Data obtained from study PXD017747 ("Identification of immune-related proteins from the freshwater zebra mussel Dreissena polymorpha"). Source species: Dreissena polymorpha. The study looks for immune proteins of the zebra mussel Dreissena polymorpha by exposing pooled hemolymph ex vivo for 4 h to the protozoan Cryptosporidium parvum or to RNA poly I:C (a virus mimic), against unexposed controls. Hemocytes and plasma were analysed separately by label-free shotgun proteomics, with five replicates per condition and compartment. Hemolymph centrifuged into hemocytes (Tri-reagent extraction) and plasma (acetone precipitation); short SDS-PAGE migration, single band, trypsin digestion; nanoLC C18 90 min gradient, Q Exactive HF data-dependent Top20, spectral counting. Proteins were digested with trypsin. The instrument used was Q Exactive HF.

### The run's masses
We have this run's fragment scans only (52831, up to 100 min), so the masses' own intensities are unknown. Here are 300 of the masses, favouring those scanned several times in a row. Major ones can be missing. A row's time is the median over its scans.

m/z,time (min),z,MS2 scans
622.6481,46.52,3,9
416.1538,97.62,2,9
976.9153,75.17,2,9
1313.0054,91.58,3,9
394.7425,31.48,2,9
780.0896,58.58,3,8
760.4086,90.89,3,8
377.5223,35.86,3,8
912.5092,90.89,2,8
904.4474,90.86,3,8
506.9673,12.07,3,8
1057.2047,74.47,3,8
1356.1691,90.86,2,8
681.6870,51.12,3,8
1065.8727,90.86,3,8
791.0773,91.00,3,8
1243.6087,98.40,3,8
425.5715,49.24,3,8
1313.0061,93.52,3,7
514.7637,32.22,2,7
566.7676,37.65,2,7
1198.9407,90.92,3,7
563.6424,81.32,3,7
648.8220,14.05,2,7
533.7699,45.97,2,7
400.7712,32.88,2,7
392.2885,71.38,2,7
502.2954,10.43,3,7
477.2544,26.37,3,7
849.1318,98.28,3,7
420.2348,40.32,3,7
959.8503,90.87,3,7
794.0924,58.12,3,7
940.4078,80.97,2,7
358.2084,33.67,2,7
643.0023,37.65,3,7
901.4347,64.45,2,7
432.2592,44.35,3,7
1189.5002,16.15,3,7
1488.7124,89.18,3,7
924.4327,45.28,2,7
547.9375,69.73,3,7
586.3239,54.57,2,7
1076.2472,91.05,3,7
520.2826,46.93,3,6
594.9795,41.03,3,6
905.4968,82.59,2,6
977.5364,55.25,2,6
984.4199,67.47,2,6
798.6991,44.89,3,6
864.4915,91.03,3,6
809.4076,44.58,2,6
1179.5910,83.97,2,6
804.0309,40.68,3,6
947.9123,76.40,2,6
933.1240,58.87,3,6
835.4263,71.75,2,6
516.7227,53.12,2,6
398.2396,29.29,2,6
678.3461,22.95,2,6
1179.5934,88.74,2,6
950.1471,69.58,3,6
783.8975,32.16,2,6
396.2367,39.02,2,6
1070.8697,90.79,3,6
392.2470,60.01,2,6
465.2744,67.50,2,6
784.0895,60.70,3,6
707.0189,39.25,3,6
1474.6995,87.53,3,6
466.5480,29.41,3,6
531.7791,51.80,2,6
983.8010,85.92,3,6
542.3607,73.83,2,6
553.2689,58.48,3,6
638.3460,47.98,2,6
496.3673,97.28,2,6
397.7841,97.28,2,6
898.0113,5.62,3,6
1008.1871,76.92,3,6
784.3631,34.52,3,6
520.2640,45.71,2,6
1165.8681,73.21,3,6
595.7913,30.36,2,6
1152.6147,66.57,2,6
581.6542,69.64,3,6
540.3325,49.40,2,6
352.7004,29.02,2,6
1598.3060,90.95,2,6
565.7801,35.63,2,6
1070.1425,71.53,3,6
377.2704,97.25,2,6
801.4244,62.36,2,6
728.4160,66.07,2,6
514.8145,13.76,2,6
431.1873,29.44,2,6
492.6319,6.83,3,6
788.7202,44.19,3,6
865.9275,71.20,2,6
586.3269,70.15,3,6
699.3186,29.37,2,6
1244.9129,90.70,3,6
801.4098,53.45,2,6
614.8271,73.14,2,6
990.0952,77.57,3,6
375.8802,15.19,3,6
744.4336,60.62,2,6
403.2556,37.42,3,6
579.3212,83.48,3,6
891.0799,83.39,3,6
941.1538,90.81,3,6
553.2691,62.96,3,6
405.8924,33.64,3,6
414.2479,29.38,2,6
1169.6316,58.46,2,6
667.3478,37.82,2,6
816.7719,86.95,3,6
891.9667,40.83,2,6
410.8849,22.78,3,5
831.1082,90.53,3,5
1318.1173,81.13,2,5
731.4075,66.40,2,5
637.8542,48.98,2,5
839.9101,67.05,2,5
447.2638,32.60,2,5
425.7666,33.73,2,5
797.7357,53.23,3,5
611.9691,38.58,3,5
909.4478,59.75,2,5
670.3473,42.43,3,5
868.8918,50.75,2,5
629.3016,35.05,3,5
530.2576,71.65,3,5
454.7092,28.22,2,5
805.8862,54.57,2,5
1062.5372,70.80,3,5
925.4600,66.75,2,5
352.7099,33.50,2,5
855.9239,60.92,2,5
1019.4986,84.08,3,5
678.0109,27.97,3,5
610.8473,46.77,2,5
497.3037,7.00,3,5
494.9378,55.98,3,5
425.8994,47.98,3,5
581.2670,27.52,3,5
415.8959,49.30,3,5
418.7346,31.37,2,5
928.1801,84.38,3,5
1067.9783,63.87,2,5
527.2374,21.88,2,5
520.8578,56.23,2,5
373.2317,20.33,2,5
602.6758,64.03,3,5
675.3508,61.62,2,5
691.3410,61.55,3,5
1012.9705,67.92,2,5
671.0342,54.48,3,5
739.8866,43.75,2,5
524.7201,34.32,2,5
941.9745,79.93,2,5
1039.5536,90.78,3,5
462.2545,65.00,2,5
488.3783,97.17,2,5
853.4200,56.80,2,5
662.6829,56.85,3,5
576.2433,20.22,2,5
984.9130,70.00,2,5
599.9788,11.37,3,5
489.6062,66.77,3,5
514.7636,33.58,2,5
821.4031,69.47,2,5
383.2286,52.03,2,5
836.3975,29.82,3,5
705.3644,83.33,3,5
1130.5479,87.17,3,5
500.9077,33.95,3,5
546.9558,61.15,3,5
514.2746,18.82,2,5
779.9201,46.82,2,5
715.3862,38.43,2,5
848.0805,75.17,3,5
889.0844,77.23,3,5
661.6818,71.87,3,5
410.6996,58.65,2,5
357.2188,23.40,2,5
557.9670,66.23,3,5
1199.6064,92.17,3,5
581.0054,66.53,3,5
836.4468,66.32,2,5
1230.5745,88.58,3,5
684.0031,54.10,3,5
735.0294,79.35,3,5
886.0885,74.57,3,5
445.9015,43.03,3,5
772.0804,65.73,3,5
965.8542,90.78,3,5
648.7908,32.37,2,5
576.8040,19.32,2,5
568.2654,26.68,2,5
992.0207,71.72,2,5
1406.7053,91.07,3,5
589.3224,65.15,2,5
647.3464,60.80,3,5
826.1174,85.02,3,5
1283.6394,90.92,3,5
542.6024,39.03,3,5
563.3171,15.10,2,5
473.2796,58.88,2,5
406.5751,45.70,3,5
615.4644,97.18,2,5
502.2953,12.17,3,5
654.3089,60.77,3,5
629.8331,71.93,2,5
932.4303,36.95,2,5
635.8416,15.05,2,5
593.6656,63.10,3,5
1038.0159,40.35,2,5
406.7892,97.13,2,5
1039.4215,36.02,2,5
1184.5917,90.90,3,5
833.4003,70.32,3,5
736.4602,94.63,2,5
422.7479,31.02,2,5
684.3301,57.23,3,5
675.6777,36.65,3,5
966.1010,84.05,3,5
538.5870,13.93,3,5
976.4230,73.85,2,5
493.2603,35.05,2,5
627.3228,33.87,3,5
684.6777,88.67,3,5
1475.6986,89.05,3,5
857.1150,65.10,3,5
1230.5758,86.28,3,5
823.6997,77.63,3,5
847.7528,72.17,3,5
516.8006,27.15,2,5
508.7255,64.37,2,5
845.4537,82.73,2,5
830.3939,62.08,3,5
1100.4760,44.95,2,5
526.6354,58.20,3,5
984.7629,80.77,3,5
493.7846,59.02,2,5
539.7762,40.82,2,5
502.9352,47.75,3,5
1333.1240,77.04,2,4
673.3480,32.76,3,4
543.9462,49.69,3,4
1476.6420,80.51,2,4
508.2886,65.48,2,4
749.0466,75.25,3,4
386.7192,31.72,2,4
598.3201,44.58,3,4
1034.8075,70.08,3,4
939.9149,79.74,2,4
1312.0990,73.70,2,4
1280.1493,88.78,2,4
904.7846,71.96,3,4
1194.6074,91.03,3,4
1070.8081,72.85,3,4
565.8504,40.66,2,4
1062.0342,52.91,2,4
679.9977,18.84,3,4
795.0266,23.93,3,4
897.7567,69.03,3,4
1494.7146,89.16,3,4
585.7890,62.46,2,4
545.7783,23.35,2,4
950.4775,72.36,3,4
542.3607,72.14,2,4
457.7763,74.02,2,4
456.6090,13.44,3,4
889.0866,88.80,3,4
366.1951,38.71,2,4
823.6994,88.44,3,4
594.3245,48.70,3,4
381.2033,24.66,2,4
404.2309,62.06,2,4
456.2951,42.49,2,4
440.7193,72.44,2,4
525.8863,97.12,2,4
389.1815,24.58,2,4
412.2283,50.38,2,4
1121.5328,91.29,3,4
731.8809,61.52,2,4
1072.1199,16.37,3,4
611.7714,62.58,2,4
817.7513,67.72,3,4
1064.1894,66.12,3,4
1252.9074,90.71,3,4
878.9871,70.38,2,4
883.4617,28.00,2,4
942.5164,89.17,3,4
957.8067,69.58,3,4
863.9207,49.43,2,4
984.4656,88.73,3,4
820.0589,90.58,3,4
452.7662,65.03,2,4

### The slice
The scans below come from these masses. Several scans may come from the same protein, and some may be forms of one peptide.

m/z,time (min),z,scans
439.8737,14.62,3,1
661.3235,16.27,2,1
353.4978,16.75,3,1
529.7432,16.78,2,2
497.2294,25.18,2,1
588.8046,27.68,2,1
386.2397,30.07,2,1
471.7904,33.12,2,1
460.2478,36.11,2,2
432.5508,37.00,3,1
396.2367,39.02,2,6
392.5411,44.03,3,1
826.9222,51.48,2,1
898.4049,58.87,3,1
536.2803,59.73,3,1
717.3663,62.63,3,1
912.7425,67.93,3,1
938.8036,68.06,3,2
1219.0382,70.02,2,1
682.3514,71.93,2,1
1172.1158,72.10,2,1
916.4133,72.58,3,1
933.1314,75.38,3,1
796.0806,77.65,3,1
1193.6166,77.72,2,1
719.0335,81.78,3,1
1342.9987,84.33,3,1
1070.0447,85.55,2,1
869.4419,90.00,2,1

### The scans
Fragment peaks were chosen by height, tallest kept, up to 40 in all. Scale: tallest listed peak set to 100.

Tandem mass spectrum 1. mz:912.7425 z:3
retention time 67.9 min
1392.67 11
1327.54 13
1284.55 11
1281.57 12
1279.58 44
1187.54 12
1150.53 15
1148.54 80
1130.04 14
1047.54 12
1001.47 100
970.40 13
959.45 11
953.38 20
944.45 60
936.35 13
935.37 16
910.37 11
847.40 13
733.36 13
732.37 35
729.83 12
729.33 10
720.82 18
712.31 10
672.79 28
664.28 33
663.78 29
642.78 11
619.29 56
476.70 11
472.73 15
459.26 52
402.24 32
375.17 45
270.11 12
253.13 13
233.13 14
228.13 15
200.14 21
Peptide: QK[Carbamyl]EMHGESPYNIMFGPDIC[Carbamidomethyl]GPGTK
Confidence: low
From: Calreticulin (DPMN_030533, A0A9D4RI67), if the peptide is right
Peaks accounted for:
int NI-CO	200.14
int NI	228.13
int GPD	270.11
int PYN	375.17
y4	402.24
y5	459.26
y9++	472.73
b8-H2O++	476.70
y6	619.29
b11-H2O++	663.78
b11-NH3++	664.28
b11++	672.79
b12-NH3++	720.82
b12++	729.33
b12++ iso1	729.83
y7	732.37
y8	847.40
y9	944.45
b8-NH3	953.38
b8	970.40
y10	1001.47
y11	1148.54
y12	1279.58
b11-NH3	1327.54
y13	1392.67

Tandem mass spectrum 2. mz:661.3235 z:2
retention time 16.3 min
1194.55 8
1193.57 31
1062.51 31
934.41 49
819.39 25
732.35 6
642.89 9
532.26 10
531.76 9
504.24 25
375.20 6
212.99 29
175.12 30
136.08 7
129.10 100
Peptide: KMKDSLDEAER
Confidence: high
From: Calreticulin (DPMN_030533, A0A9D4RI67)
Peaks accounted for:
y1	175.12
y3	375.20
y4	504.24
y9++	531.76
y9++ iso1	532.26
y6	732.35
y7	819.39
y8	934.41
y9	1062.51

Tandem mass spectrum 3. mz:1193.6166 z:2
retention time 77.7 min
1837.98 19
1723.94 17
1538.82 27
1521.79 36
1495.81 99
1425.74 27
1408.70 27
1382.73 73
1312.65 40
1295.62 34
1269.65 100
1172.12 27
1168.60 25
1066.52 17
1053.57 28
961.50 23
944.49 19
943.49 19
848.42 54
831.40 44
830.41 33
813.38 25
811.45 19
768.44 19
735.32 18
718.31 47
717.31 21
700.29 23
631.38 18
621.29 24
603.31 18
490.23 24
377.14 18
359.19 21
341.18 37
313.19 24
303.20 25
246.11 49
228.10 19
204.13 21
Peptide: none found

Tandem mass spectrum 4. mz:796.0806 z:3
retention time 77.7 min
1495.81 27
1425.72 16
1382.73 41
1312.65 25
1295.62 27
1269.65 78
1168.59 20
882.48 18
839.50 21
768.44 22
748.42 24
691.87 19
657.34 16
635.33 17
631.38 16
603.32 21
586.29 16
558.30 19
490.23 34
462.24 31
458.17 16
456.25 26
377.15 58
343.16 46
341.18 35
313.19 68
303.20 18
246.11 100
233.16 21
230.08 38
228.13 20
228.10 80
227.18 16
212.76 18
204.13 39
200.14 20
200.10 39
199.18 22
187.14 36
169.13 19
Peptide: no confident match

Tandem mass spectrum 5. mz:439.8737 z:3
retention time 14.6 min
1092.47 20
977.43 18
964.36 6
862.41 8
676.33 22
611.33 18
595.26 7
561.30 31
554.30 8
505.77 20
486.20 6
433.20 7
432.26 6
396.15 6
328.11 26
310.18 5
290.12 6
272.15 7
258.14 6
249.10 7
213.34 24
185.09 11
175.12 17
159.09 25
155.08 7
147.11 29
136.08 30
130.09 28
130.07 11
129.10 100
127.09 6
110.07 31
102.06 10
Peptide: KPDDWDEREK
Confidence: high
From: Calreticulin (DPMN_030533, A0A9D4RI67)
Peaks accounted for:
immonium E	102.06
y1-H2O	129.10
y1-NH3	130.09
y1	147.11
immonium W	159.09
y2-H2O	258.14
y4-H2O++	272.15
int PDD	328.11
y3	432.26
y4	561.30
y9++	595.26
y5	676.33
y6	862.41
y7	977.43
y8	1092.47

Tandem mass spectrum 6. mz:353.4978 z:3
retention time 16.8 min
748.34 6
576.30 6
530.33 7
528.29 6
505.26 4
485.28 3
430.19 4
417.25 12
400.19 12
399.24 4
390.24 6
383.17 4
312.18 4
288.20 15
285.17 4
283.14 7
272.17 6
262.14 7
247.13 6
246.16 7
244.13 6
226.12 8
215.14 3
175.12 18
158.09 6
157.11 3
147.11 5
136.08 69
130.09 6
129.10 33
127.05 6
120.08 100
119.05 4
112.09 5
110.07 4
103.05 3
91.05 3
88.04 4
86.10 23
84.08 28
Peptide: FYGDADKDK
Confidence: high
From: Calreticulin (DPMN_030533, A0A9D4RI67)
Peaks accounted for:
immonium K-NH3	84.08
immonium D	88.04
immonium F	120.08
y1-H2O	129.10
y1-NH3	130.09
immonium Y	136.08
y1	147.11
y2-H2O	244.13
y2	262.14
a2	283.14
y3	390.24
int DADK	430.19
y4	505.26
y5	576.30
y7	748.34

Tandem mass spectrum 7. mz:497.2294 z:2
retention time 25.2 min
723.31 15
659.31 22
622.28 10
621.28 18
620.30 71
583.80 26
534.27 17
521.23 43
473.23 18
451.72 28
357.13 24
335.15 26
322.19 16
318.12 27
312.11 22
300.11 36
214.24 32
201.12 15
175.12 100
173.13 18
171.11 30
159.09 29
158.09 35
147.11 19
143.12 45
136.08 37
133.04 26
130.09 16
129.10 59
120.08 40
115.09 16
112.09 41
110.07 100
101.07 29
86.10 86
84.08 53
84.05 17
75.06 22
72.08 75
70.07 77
Peptide: unidentified

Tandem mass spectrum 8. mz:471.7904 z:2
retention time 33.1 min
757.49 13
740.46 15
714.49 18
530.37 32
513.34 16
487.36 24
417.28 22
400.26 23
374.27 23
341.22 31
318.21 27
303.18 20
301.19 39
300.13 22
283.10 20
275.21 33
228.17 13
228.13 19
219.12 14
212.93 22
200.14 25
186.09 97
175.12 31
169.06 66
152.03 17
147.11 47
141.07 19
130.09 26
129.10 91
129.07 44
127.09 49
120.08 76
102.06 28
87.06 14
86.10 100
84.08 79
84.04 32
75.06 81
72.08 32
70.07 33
Peptide: GQNLLVK[Carbamyl]K
Confidence: fairly high
From: Calreticulin (DPMN_030533, A0A9D4RI67)
Peaks accounted for:
immonium V	72.08
immonium Q-NH3	84.04
immonium K-NH3	84.08
immonium L/I	86.10
immonium N	87.06
y1-H2O	129.10
y1-NH3	130.09
y1	147.11
b2-NH3	169.06
b2	186.09
int NL-CO	200.14
int NL	228.13
b3-NH3	283.10
b3	300.13
y2-NH3	301.19
y2	318.21
int NLL	341.22
y3-NH3	400.26
y3	417.28
y4-NH3	513.34
y4	530.37
y6-NH3	740.46
y6	757.49

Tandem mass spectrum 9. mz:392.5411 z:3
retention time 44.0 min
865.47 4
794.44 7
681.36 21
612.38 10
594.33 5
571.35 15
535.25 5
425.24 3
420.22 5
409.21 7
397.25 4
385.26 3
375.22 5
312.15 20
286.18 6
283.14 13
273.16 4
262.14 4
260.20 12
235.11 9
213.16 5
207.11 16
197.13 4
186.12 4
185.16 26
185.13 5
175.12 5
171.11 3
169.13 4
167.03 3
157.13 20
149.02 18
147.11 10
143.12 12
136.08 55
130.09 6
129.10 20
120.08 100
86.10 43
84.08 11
Peptide: FYALSGKFDK
Confidence: high
From: Calreticulin (DPMN_030533, A0A9D4RI67)
Peaks accounted for:
immonium K-NH3	84.08
immonium L/I	86.10
immonium F	120.08
y1-H2O	129.10
y1-NH3	130.09
immonium Y	136.08
y1	147.11
int AL-CO	157.13
int AL	185.13
int GK	186.12
int YA-CO	207.11
int YA	235.11
y2	262.14
int SGK	273.16
a2	283.14
y3	409.21
int SGKF	420.22
y5	594.33
y6	681.36
y7	794.44
y8	865.47

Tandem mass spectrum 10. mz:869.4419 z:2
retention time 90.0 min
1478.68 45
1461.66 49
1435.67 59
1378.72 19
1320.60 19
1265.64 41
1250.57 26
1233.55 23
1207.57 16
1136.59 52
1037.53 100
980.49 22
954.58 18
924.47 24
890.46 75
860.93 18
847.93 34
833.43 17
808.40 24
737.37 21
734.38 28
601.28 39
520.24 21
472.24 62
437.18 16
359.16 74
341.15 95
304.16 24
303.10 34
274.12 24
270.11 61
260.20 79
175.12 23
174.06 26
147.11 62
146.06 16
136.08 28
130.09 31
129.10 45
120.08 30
Peptide: no reliable match

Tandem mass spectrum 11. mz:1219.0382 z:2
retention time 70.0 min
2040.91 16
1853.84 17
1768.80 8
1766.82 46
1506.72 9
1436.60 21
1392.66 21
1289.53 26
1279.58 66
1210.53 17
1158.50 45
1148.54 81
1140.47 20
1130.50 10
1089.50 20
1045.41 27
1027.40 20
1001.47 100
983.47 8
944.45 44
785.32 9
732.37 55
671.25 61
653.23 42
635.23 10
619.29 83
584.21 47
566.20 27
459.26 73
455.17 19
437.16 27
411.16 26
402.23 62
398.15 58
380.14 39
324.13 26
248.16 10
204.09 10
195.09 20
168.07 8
Peptide: EMHGESPYNIMFGPDIC[Carbamidomethyl]GPGTK
Confidence: high
From: Calreticulin (DPMN_030533, A0A9D4RI67)
Peaks accounted for:
int HG	195.09
y2	248.16
int HGE	324.13
b3-H2O	380.14
b3	398.15
y4	402.23
int HGES	411.16
b4-H2O	437.16
b4	455.17
y5	459.26
b5-H2O	566.20
b5	584.21
y6	619.29
b6-H2O	653.23
b6	671.25
y7	732.37
y9	944.45
y10-H2O	983.47
y10	1001.47
b9-H2O	1027.40
b9	1045.41
b10-H2O	1140.47
y11	1148.54
b10	1158.50
prec-NH3++	1210.53
y12	1279.58
b11	1289.53
y13	1392.66
b12	1436.60
y14	1506.72
y16	1766.82
y17	1853.84

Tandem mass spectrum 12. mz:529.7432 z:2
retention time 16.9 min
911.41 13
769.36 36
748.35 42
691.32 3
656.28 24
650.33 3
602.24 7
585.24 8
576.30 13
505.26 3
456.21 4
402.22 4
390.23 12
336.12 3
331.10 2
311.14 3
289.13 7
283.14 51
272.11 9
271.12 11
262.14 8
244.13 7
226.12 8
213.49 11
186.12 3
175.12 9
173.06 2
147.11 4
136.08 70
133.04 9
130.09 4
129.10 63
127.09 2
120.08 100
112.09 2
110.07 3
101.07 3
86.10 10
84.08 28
Same neutral mass as scan 6, in a different charge state and at about the same time. The peaks in common include that scan's y1, y2, y3, y4, y5 and y7.
Peptide: FYGDADKDK
Confidence: high
From: Calreticulin (DPMN_030533, A0A9D4RI67)
Peaks accounted for:
immonium K-NH3	84.08
immonium F	120.08
y1-H2O	129.10
y1-NH3	130.09
immonium Y	136.08
y1	147.11
int GD	173.06
y2-H2O	244.13
y2	262.14
a2	283.14
b2	311.14
int YGD	336.12
y3	390.23
y8++	456.21
y4	505.26
y5	576.30
y6	691.32
y7	748.35
y8	911.41

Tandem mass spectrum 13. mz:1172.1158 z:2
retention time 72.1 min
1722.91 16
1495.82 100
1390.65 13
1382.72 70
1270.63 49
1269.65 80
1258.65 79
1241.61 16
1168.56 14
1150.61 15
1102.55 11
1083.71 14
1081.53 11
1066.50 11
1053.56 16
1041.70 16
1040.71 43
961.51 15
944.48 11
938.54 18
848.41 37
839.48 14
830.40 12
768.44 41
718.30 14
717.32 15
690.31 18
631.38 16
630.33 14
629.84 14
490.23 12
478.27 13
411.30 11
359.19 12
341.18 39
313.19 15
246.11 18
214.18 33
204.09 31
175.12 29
Peptide: SGTIFDNILITDDVAHAEKVGK
Confidence: high
From: Calreticulin (DPMN_030533, A0A9D4RI67)
Peaks accounted for:
b3	246.11
b4-H2O	341.18
b4	359.19
int IFDN	490.23
y6	631.38
b7-H2O	717.32
b7-NH3	718.30
y7	768.44
b8-H2O	830.40
y8	839.48
b8	848.41
y9	938.54
b9-NH3	944.48
b9	961.51
y10	1053.56
y11-H2O	1150.61
y12	1269.65
y13	1382.72
y14	1495.82
y16	1722.91

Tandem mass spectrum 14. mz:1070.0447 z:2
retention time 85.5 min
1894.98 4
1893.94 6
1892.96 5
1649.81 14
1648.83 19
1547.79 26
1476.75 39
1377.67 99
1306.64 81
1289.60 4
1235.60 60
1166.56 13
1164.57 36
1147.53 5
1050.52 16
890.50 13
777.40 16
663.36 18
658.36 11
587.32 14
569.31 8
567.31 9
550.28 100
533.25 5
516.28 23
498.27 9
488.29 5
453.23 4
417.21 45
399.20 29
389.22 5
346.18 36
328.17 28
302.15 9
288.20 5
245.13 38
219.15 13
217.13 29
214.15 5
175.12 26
Peptide: FVPFTAVAAANC[Carbamidomethyl]INIPFMR
Confidence: high
From: Sideroflexin-1 (DPMN_168174, A0A9D4IVP2)
Peaks accounted for:
y1	175.12
int PF-CO	217.13
a2	219.15
int PF	245.13
int PFT-H2O	328.17
int PFT	346.18
int PFTA	417.21
y3	453.23
int PFTAV	516.28
y4-NH3	533.25
y4	550.28
int PFTAVA	587.32
b6	663.36
y6	777.40
y7	890.50
y8	1050.52
y9-NH3	1147.53
y9	1164.57
y10	1235.60
y11-NH3	1289.60
y11	1306.64
y12	1377.67
b14	1476.75
y14	1547.79
y15	1648.83
y17	1892.96

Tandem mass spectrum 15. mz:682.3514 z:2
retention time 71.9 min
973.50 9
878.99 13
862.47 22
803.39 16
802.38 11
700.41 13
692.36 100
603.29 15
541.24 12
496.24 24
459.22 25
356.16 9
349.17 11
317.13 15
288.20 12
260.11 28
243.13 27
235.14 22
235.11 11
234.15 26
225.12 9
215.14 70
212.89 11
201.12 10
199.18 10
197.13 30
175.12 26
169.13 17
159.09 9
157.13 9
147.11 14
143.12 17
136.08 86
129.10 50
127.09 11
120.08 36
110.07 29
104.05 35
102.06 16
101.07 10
Peptide: EIMQGIPVFDSK
Confidence: high
From: Sideroflexin-1 (DPMN_168174, A0A9D4IVP2)
Peaks accounted for:
immonium Q	101.07
a1	102.06
immonium M	104.05
immonium F	120.08
y1-H2O	129.10
y1	147.11
int PV-CO	169.13
int PV	197.13
a2	215.14
b2-H2O	225.12
y2	234.15
b2	243.13
int MQ	260.11
int MQG	317.13
y3	349.17
b3-H2O	356.16
int PVFD	459.22
y4	496.24
b5-H2O	541.24
y6	692.36
y8	862.47
y9-NH3	973.50

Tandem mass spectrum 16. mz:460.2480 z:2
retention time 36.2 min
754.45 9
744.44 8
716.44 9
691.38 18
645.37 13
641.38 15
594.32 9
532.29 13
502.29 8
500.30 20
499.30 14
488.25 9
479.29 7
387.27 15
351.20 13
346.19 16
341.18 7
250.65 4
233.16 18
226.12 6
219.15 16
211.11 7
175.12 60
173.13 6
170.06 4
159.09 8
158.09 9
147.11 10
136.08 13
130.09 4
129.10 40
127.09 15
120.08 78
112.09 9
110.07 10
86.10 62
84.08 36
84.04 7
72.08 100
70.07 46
Peptide: [Acetyl]-SVPDKFGK
Confidence: high
From: ATP synthase F(0) complex subunit e, mitochondrial (DPMN_098180, A0A9D4LCJ4)
Peaks accounted for:
immonium P	70.07
immonium V	72.08
immonium K-NH3	84.08
immonium F	120.08
y1-H2O	129.10
y1-NH3	130.09
y1	147.11
b2-H2O	211.11
int PDK	341.18
y6++	346.19
y3	351.20
y4	479.29
int PDKF	488.25
y5	594.32
y6	691.38

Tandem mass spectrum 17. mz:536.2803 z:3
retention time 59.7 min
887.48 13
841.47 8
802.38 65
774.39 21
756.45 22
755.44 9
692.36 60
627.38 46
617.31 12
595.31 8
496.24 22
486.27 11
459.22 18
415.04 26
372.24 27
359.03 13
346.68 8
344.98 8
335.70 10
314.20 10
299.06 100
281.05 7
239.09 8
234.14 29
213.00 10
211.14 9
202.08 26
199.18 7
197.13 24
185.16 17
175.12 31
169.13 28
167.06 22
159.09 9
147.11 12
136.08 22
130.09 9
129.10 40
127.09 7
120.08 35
Against scan 15, the neutral mass is about 243.13 Da heavier. Recurring here: that scan's y1, y2, y4 and y6. Shifted by that mass: that scan's b2 to 486.27 (b4 here).
Peptide: SREIMQGIPVFDSK
Confidence: high
From: Sideroflexin-1 (DPMN_168174, A0A9D4IVP2)
Peaks accounted for:
immonium F	120.08
y1-H2O	129.10
y1-NH3	130.09
y1	147.11
y2	234.14
y6++	346.68
int PVFD	459.22
b4	486.27
y4	496.24
y5	595.31
b5	617.31
y6	692.36
a7	774.39
b7	802.38

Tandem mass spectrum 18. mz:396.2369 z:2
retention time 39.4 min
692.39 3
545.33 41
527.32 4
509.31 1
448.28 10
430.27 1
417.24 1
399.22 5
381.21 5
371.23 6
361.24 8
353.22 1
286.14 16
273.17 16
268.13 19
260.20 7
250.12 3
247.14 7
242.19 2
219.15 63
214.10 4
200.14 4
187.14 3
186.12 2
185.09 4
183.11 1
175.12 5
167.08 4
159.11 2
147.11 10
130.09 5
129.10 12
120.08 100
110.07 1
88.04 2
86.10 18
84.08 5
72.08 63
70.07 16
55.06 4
Peptide: VFPSTLK
Confidence: high
From: Calreticulin (DPMN_030533, A0A9D4RI67)
Peaks accounted for:
immonium P	70.07
immonium V	72.08
immonium K-NH3	84.08
immonium L/I	86.10
immonium F	120.08
y1-H2O	129.10
y1-NH3	130.09
y1	147.11
int PS-H2O	167.08
int PS	185.09
a2	219.15
y2-H2O	242.19
b2	247.14
y2	260.20
int PST-H2O	268.13
y5++	273.17
int PST	286.14
y3	361.24
int PSTL	399.22
y4-H2O	430.27
y4	448.28
y5-H2O	527.32
y5	545.33

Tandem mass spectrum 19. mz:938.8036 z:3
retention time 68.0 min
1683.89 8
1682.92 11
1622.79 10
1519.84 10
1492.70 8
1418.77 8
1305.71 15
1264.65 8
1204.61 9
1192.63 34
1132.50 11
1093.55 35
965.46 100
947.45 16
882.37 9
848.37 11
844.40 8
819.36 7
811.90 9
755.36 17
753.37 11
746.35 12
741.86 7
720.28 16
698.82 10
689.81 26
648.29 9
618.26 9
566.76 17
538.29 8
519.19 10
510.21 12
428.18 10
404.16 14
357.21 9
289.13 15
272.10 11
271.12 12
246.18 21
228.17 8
Peptide: C[Carbamidomethyl]KDDVYTHLYTLIVKPDNTYEVK
Confidence: high
From: Calreticulin (DPMN_030533, A0A9D4RI67)
Peaks accounted for:
y2-H2O	228.17
y2	246.18
b2-H2O	271.12
b2-NH3	272.10
b2	289.13
y3-H2O	357.21
b3	404.16
int PDNT	428.18
b8++	510.21
b4	519.19
y4	538.29
b9++	566.76
b5	618.26
b10++	648.29
b11-H2O++	689.81
b11++	698.82
int PDNTYE	720.28
b12-H2O++	746.35
y6	753.37
b12++	755.36
b13++	811.90
b7	882.37
y8-H2O	947.45
y8	965.46
y9	1093.55
b9	1132.50
y10	1192.63
y11	1305.71
y12	1418.77
b12-NH3	1492.70
y13	1519.84
b13	1622.79
y14	1682.92

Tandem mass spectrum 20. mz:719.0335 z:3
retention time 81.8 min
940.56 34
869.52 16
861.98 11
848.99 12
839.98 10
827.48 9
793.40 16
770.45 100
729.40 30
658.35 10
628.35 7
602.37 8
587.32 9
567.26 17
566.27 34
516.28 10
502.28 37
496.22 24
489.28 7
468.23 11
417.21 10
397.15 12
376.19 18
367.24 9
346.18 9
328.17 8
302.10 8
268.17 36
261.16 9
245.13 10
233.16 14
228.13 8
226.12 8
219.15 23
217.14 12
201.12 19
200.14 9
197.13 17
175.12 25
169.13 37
Compared with scan 14, the neutral mass is about 16.00 Da heavier. The peaks in common include that scan's y1. Moved by the same mass: scan 14's y4 to 566.27, y6 to 793.40.
Peptide: FVPFTAVAAANC[Carbamidomethyl]INIPFM[Oxidation]R
Confidence: low
From: Sideroflexin-1 (DPMN_168174, A0A9D4IVP2), if the peptide is right
Peaks accounted for:
y1	175.12
a2	219.15
y4-CH4SO	502.28
y4	566.27
y6-CH4SO	729.40
y6	793.40

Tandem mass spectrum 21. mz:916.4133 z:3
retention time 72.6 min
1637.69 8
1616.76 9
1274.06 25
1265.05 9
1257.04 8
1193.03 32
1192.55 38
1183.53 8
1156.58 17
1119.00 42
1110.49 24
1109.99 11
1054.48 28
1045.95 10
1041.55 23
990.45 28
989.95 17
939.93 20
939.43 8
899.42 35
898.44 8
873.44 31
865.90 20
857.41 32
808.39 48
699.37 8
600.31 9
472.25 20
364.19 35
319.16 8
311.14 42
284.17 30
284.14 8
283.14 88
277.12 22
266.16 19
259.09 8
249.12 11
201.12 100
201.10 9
Peptide: TVYFEETFDSGWEDRWVQSTHK
Confidence: high
From: Calreticulin (DPMN_030533, A0A9D4RI67)
Peaks accounted for:
b2	201.12
int TF	249.12
int EE	259.09
int FE	277.12
int YF-CO	283.14
y2	284.17
int YF	311.14
b3	364.19
y4	472.25
y5	600.31
y6	699.37
y13++	808.39
y14++	865.90
y15++	939.43
y16++	989.95
y16++ iso1	990.45
y8	1041.55
y17-NH3++	1045.95
y17++	1054.48
y18-H2O++	1109.99
y18-NH3++	1110.49
y18++	1119.00
y9	1156.58
y19-H2O++	1183.53
y20-H2O++	1265.05
y20++	1274.06

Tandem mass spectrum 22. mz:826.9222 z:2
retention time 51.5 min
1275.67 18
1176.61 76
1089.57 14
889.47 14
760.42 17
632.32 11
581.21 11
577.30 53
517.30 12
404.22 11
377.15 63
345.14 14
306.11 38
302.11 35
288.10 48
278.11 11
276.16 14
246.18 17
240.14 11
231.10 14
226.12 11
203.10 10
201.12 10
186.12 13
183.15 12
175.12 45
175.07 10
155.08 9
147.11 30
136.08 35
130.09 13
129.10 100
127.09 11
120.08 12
Peptide: SSMAVSSLEKDLQEK with an M+1 precursor
Confidence: fairly high
From: Sideroflexin-1 (DPMN_168174, A0A9D4IVP2)
Peaks accounted for:
y1-H2O	129.10
y1-NH3	130.09
y1	147.11
b2	175.07
int SL	201.12
y2	276.16
a3	278.11
b3-H2O	288.10
b3	306.11
b4	377.15
y3	404.22
y4	517.30
y5	632.32
y6	760.42
y7	889.47
y9	1089.57
y10	1176.61
y11	1275.67

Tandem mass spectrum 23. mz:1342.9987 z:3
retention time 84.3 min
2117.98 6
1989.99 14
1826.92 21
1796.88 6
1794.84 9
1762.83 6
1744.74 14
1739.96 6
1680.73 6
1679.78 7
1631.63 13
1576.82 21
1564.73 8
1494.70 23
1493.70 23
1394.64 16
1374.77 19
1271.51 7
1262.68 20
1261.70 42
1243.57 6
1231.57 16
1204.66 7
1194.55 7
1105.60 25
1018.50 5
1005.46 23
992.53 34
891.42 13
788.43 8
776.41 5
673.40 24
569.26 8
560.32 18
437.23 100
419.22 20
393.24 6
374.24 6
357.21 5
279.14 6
Peptide: WIHPEIDNPEYVADDKLYSYSDIGVIGFDLWQVK with an M+2 precursor
Confidence: high
From: Calreticulin (DPMN_030533, A0A9D4RI67)
Peaks accounted for:
y3-NH3	357.21
y3	374.24
b3-H2O	419.22
b3	437.23
y4	560.32
int PEIDN	569.26
y5	673.40
b6	776.41
y6	788.43
b7	891.42
y8	992.53
b8	1005.46
b17++	1018.50
y9	1105.60
y10	1204.66
b10	1231.57
y11	1261.70
y12	1374.77
b11	1394.64
b12	1493.70
b12 iso1	1494.70
b13	1564.73
y14	1576.82
b14	1679.78
y31++	1794.84
y16	1826.92
y17	1989.99

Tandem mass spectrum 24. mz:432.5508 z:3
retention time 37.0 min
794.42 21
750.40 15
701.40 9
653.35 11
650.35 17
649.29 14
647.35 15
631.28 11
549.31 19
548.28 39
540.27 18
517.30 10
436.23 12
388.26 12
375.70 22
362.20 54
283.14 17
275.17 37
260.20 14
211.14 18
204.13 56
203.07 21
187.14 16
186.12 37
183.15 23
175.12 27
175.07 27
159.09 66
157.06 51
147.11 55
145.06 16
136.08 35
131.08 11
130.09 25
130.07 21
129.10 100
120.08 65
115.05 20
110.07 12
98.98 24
Peptide: SDNGKFVWSAGK
Confidence: high
From: Calreticulin (DPMN_030533, A0A9D4RI67)
Peaks accounted for:
immonium F	120.08
y1-H2O	129.10
y1-NH3	130.09
y1	147.11
immonium W	159.09
a2	175.07
y2-H2O	186.12
b2	203.07
y2	204.13
y3	275.17
y4	362.20
y5	548.28
b6-H2O	631.28
y6	647.35
b6	649.29
y7	794.42

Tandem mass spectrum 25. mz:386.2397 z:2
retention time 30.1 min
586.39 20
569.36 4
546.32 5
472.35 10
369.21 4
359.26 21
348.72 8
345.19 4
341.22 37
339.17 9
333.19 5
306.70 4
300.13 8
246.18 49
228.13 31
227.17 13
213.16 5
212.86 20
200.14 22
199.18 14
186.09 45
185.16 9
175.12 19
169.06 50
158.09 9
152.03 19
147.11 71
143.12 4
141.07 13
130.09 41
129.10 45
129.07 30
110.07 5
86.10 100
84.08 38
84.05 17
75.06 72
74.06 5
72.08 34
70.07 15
Against scan 8, this peptide measures about 171.10 Da lighter. The peaks in common include that scan's b2, b3 and y1. Shifted by that mass: scan 8's y3 to 246.18 (y2 here), y4 to 359.26 (y3 here), y6 to 586.39 (y5 here).
Peptide: GQNLLVK
Confidence: fairly high
From: Calreticulin (DPMN_030533, A0A9D4RI67)
Peaks accounted for:
immonium V	72.08
immonium Q-NH3	84.05
immonium K-NH3	84.08
immonium L/I	86.10
y1-H2O	129.10
y1-NH3	130.09
y1	147.11
a2	158.09
b2-NH3	169.06
int LV-CO	185.16
b2	186.09
int LL-CO	199.18
int NL-CO	200.14
int LV	213.16
int LL	227.17
int NL	228.13
y2	246.18
b3	300.13
int NLL	341.22
y3	359.26
y4	472.35
y5	586.39

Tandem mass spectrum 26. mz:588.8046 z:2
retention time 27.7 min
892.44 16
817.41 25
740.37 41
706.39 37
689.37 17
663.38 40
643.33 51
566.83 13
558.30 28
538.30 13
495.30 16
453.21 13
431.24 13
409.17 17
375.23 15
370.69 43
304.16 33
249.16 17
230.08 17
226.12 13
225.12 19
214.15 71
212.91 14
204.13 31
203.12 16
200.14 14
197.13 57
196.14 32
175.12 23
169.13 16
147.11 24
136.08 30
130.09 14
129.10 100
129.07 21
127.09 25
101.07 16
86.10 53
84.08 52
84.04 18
Peptide: QIDNPAYK[Carbamyl]GK
Confidence: fairly high
From: Calreticulin (DPMN_030533, A0A9D4RI67)
Peaks accounted for:
immonium Q-NH3	84.04
immonium K-NH3	84.08
immonium L/I	86.10
a1	101.07
y1-H2O	129.10
y1-NH3	130.09
immonium Y	136.08
y1	147.11
y2	204.13
a2	214.15
b2-NH3	225.12
y3	375.23
b4-H2O	453.21
y4	538.30
y6	706.39

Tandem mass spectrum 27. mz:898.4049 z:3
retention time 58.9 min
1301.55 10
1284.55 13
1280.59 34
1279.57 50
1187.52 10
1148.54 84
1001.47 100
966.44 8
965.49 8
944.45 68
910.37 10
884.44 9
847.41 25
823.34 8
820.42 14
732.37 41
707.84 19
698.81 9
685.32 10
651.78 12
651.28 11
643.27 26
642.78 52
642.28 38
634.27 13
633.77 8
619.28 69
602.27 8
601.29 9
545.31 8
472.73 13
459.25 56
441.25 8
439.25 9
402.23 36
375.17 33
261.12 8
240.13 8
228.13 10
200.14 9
Against scan 11, this peptide measures about 256.13 Da heavier. Shared peaks include scan 11's y4, y5, y6, y7, y9, y10, y11 and y12. Moved by the same mass: that scan's b9 to 1301.55 (b11 here).
Peptide: QKEMHGESPYNIMFGPDIC[Carbamidomethyl]GPGTK
Confidence: fairly high
From: Calreticulin (DPMN_030533, A0A9D4RI67)
Peaks accounted for:
int NI-CO	200.14
int NI	228.13
b2-NH3	240.13
int PY	261.12
int PYN	375.17
y4	402.23
y5-H2O	441.25
y5	459.25
y9++	472.73
y6-H2O	601.29
y6-NH3	602.27
y6	619.28
b11-H2O++	642.28
b11-NH3++	642.78
b11++	651.28
b11++ iso1	651.78
b12-H2O++	698.81
b12++	707.84
y7	732.37
b7-NH3	823.34
y8	847.41
b8-NH3	910.37
y9	944.45
y10	1001.47
y11	1148.54
b10	1187.52
y12	1279.57
b11-NH3	1284.55
b11	1301.55

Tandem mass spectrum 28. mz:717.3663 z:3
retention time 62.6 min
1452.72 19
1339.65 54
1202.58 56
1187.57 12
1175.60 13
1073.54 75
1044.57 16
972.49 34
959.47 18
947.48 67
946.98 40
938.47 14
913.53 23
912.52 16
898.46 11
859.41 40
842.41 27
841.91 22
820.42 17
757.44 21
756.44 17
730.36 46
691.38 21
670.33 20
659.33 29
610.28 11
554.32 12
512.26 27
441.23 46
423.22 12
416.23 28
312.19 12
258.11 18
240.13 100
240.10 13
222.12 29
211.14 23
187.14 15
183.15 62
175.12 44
Peptide: EKPITELHETLEAFAHER
Confidence: high
From: ATP synthase F(0) complex subunit e, mitochondrial (DPMN_098180, A0A9D4LCJ4)
Peaks accounted for:
y1	175.12
int PI-CO	183.15
int PI	211.14
b2-H2O	240.13
int PIT	312.19
y4	512.26
int PITEL	554.32
y5	659.33
y11++	670.33
int PITELH	691.38
y6	730.36
y14++	841.91
y14++ iso1	842.41
y7	859.41
y15++	898.46
y16-NH3++	938.47
y16++	946.98
y16++ iso1	947.48
y8	972.49
y9	1073.54
y10	1202.58
y11	1339.65
y12	1452.72

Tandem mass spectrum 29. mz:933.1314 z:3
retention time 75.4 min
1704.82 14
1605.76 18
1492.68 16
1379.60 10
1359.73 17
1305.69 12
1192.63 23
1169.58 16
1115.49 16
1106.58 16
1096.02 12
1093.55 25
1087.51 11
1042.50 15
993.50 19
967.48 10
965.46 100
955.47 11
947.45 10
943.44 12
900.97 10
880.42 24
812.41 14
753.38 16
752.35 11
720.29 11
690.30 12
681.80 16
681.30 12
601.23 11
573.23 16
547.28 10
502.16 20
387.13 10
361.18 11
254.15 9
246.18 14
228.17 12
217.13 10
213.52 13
Relative to scan 19, the neutral mass is about 17.02 Da lighter. Shared peaks include scan 19's y2, y6, y8, y9, y10 and y11. Moved by the same mass, divided by the ion's charge: scan 19's b3 to 387.13, b9 to 1115.49, b11++ to 690.30, b13 to 1605.76.
Peptide: C[Pyro-carbamidomethyl]KDDVYTHLYTLIVKPDNTYEVK
Confidence: medium
From: Calreticulin (DPMN_030533, A0A9D4RI67), if the peptide is right
Peaks accounted for:
y2-H2O	228.17
y2	246.18
b3	387.13
b4	502.16
y9++	547.28
a5	573.23
b5	601.23
b11-H2O++	681.30
b11-NH3++	681.80
b11++	690.30
int PDNTYE	720.29
y6	753.38
y8-H2O	947.45
y8	965.46
y9	1093.55
b9	1115.49
y10	1192.63
y11	1305.69
b11	1379.60
b12	1492.68
b13	1605.76
b14	1704.82

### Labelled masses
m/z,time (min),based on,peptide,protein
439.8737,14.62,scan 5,KPDDWDEREK,Calreticulin (A0A9D4RI67)
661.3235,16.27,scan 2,KMKDSLDEAER,Calreticulin (A0A9D4RI67)
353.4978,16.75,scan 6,FYGDADKDK,Calreticulin (A0A9D4RI67)
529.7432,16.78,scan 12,FYGDADKDK,Calreticulin (A0A9D4RI67)
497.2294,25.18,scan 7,unknown,-
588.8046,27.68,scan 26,QIDNPAYK[Carbamyl]GK,Calreticulin (A0A9D4RI67)
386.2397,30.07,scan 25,GQNLLVK,Calreticulin (A0A9D4RI67)
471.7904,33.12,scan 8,GQNLLVK[Carbamyl]K,Calreticulin (A0A9D4RI67)
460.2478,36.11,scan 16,[Acetyl]-SVPDKFGK,"ATP synthase F(0) complex subunit e, mitochondrial (A0A9D4LCJ4)"
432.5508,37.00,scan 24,SDNGKFVWSAGK,Calreticulin (A0A9D4RI67)
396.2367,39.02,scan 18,VFPSTLK,Calreticulin (A0A9D4RI67)
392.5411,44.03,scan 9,FYALSGKFDK,Calreticulin (A0A9D4RI67)
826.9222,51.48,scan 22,SSMAVSSLEKDLQEK with an M+1 precursor,Sideroflexin-1 (A0A9D4IVP2)
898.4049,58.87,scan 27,QKEMHGESPYNIMFGPDIC[Carbamidomethyl]GPGTK,Calreticulin (A0A9D4RI67)
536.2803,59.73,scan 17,SREIMQGIPVFDSK,Sideroflexin-1 (A0A9D4IVP2)
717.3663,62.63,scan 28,EKPITELHETLEAFAHER,"ATP synthase F(0) complex subunit e, mitochondrial (A0A9D4LCJ4)"
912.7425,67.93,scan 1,QK[Carbamyl]EMHGESPYNIMFGPDIC[Carbamidomethyl]GPGTK (only a guess),"Calreticulin (A0A9D4RI67), if the peptide is right"
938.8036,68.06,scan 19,C[Carbamidomethyl]KDDVYTHLYTLIVKPDNTYEVK,Calreticulin (A0A9D4RI67)
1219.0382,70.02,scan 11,EMHGESPYNIMFGPDIC[Carbamidomethyl]GPGTK,Calreticulin (A0A9D4RI67)
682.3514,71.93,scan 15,EIMQGIPVFDSK,Sideroflexin-1 (A0A9D4IVP2)
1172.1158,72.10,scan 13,SGTIFDNILITDDVAHAEKVGK,Calreticulin (A0A9D4RI67)
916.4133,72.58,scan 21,TVYFEETFDSGWEDRWVQSTHK,Calreticulin (A0A9D4RI67)
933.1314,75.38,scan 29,C[Pyro-carbamidomethyl]KDDVYTHLYTLIVKPDNTYEVK (uncertain),"Calreticulin (A0A9D4RI67), if the peptide is right"
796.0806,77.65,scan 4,unknown,-
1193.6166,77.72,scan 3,unknown,-
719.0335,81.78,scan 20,FVPFTAVAAANC[Carbamidomethyl]INIPFM[Oxidation]R (uncertain),"Sideroflexin-1 (A0A9D4IVP2), if the peptide is right"
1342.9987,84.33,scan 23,WIHPEIDNPEYVADDKLYSYSDIGVIGFDLWQVK with an M+2 precursor,Calreticulin (A0A9D4RI67)
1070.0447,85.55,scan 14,FVPFTAVAAANC[Carbamidomethyl]INIPFMR,Sideroflexin-1 (A0A9D4IVP2)
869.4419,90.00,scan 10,unknown,-

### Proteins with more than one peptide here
- Scans 2, 5, 6, 8, 9, 11, 12, 13, 18, 19, 21, 23, 24, 25, 26 and 27: 15 peptides of Calreticulin (DPMN_030533, A0A9D4RI67). These scans cover residues 23-65, 75-84, 113-143, 153-160, 164-186, 216-225, 280-345 and 357-367 of its 416 residues. Scans 1 and 29 may belong here too.
- Scans 14, 15, 17 and 22: 4 peptides of Sideroflexin-1 (DPMN_168174, A0A9D4IVP2). These scans cover residues 8-40 and 120-134 of its 151 residues. Scan 20 may belong here too.
- Scans 16 and 28: 2 peptides of ATP synthase F(0) complex subunit e, mitochondrial (DPMN_098180, A0A9D4LCJ4). These scans cover residues 2-9 and 68-85 of its 119 residues.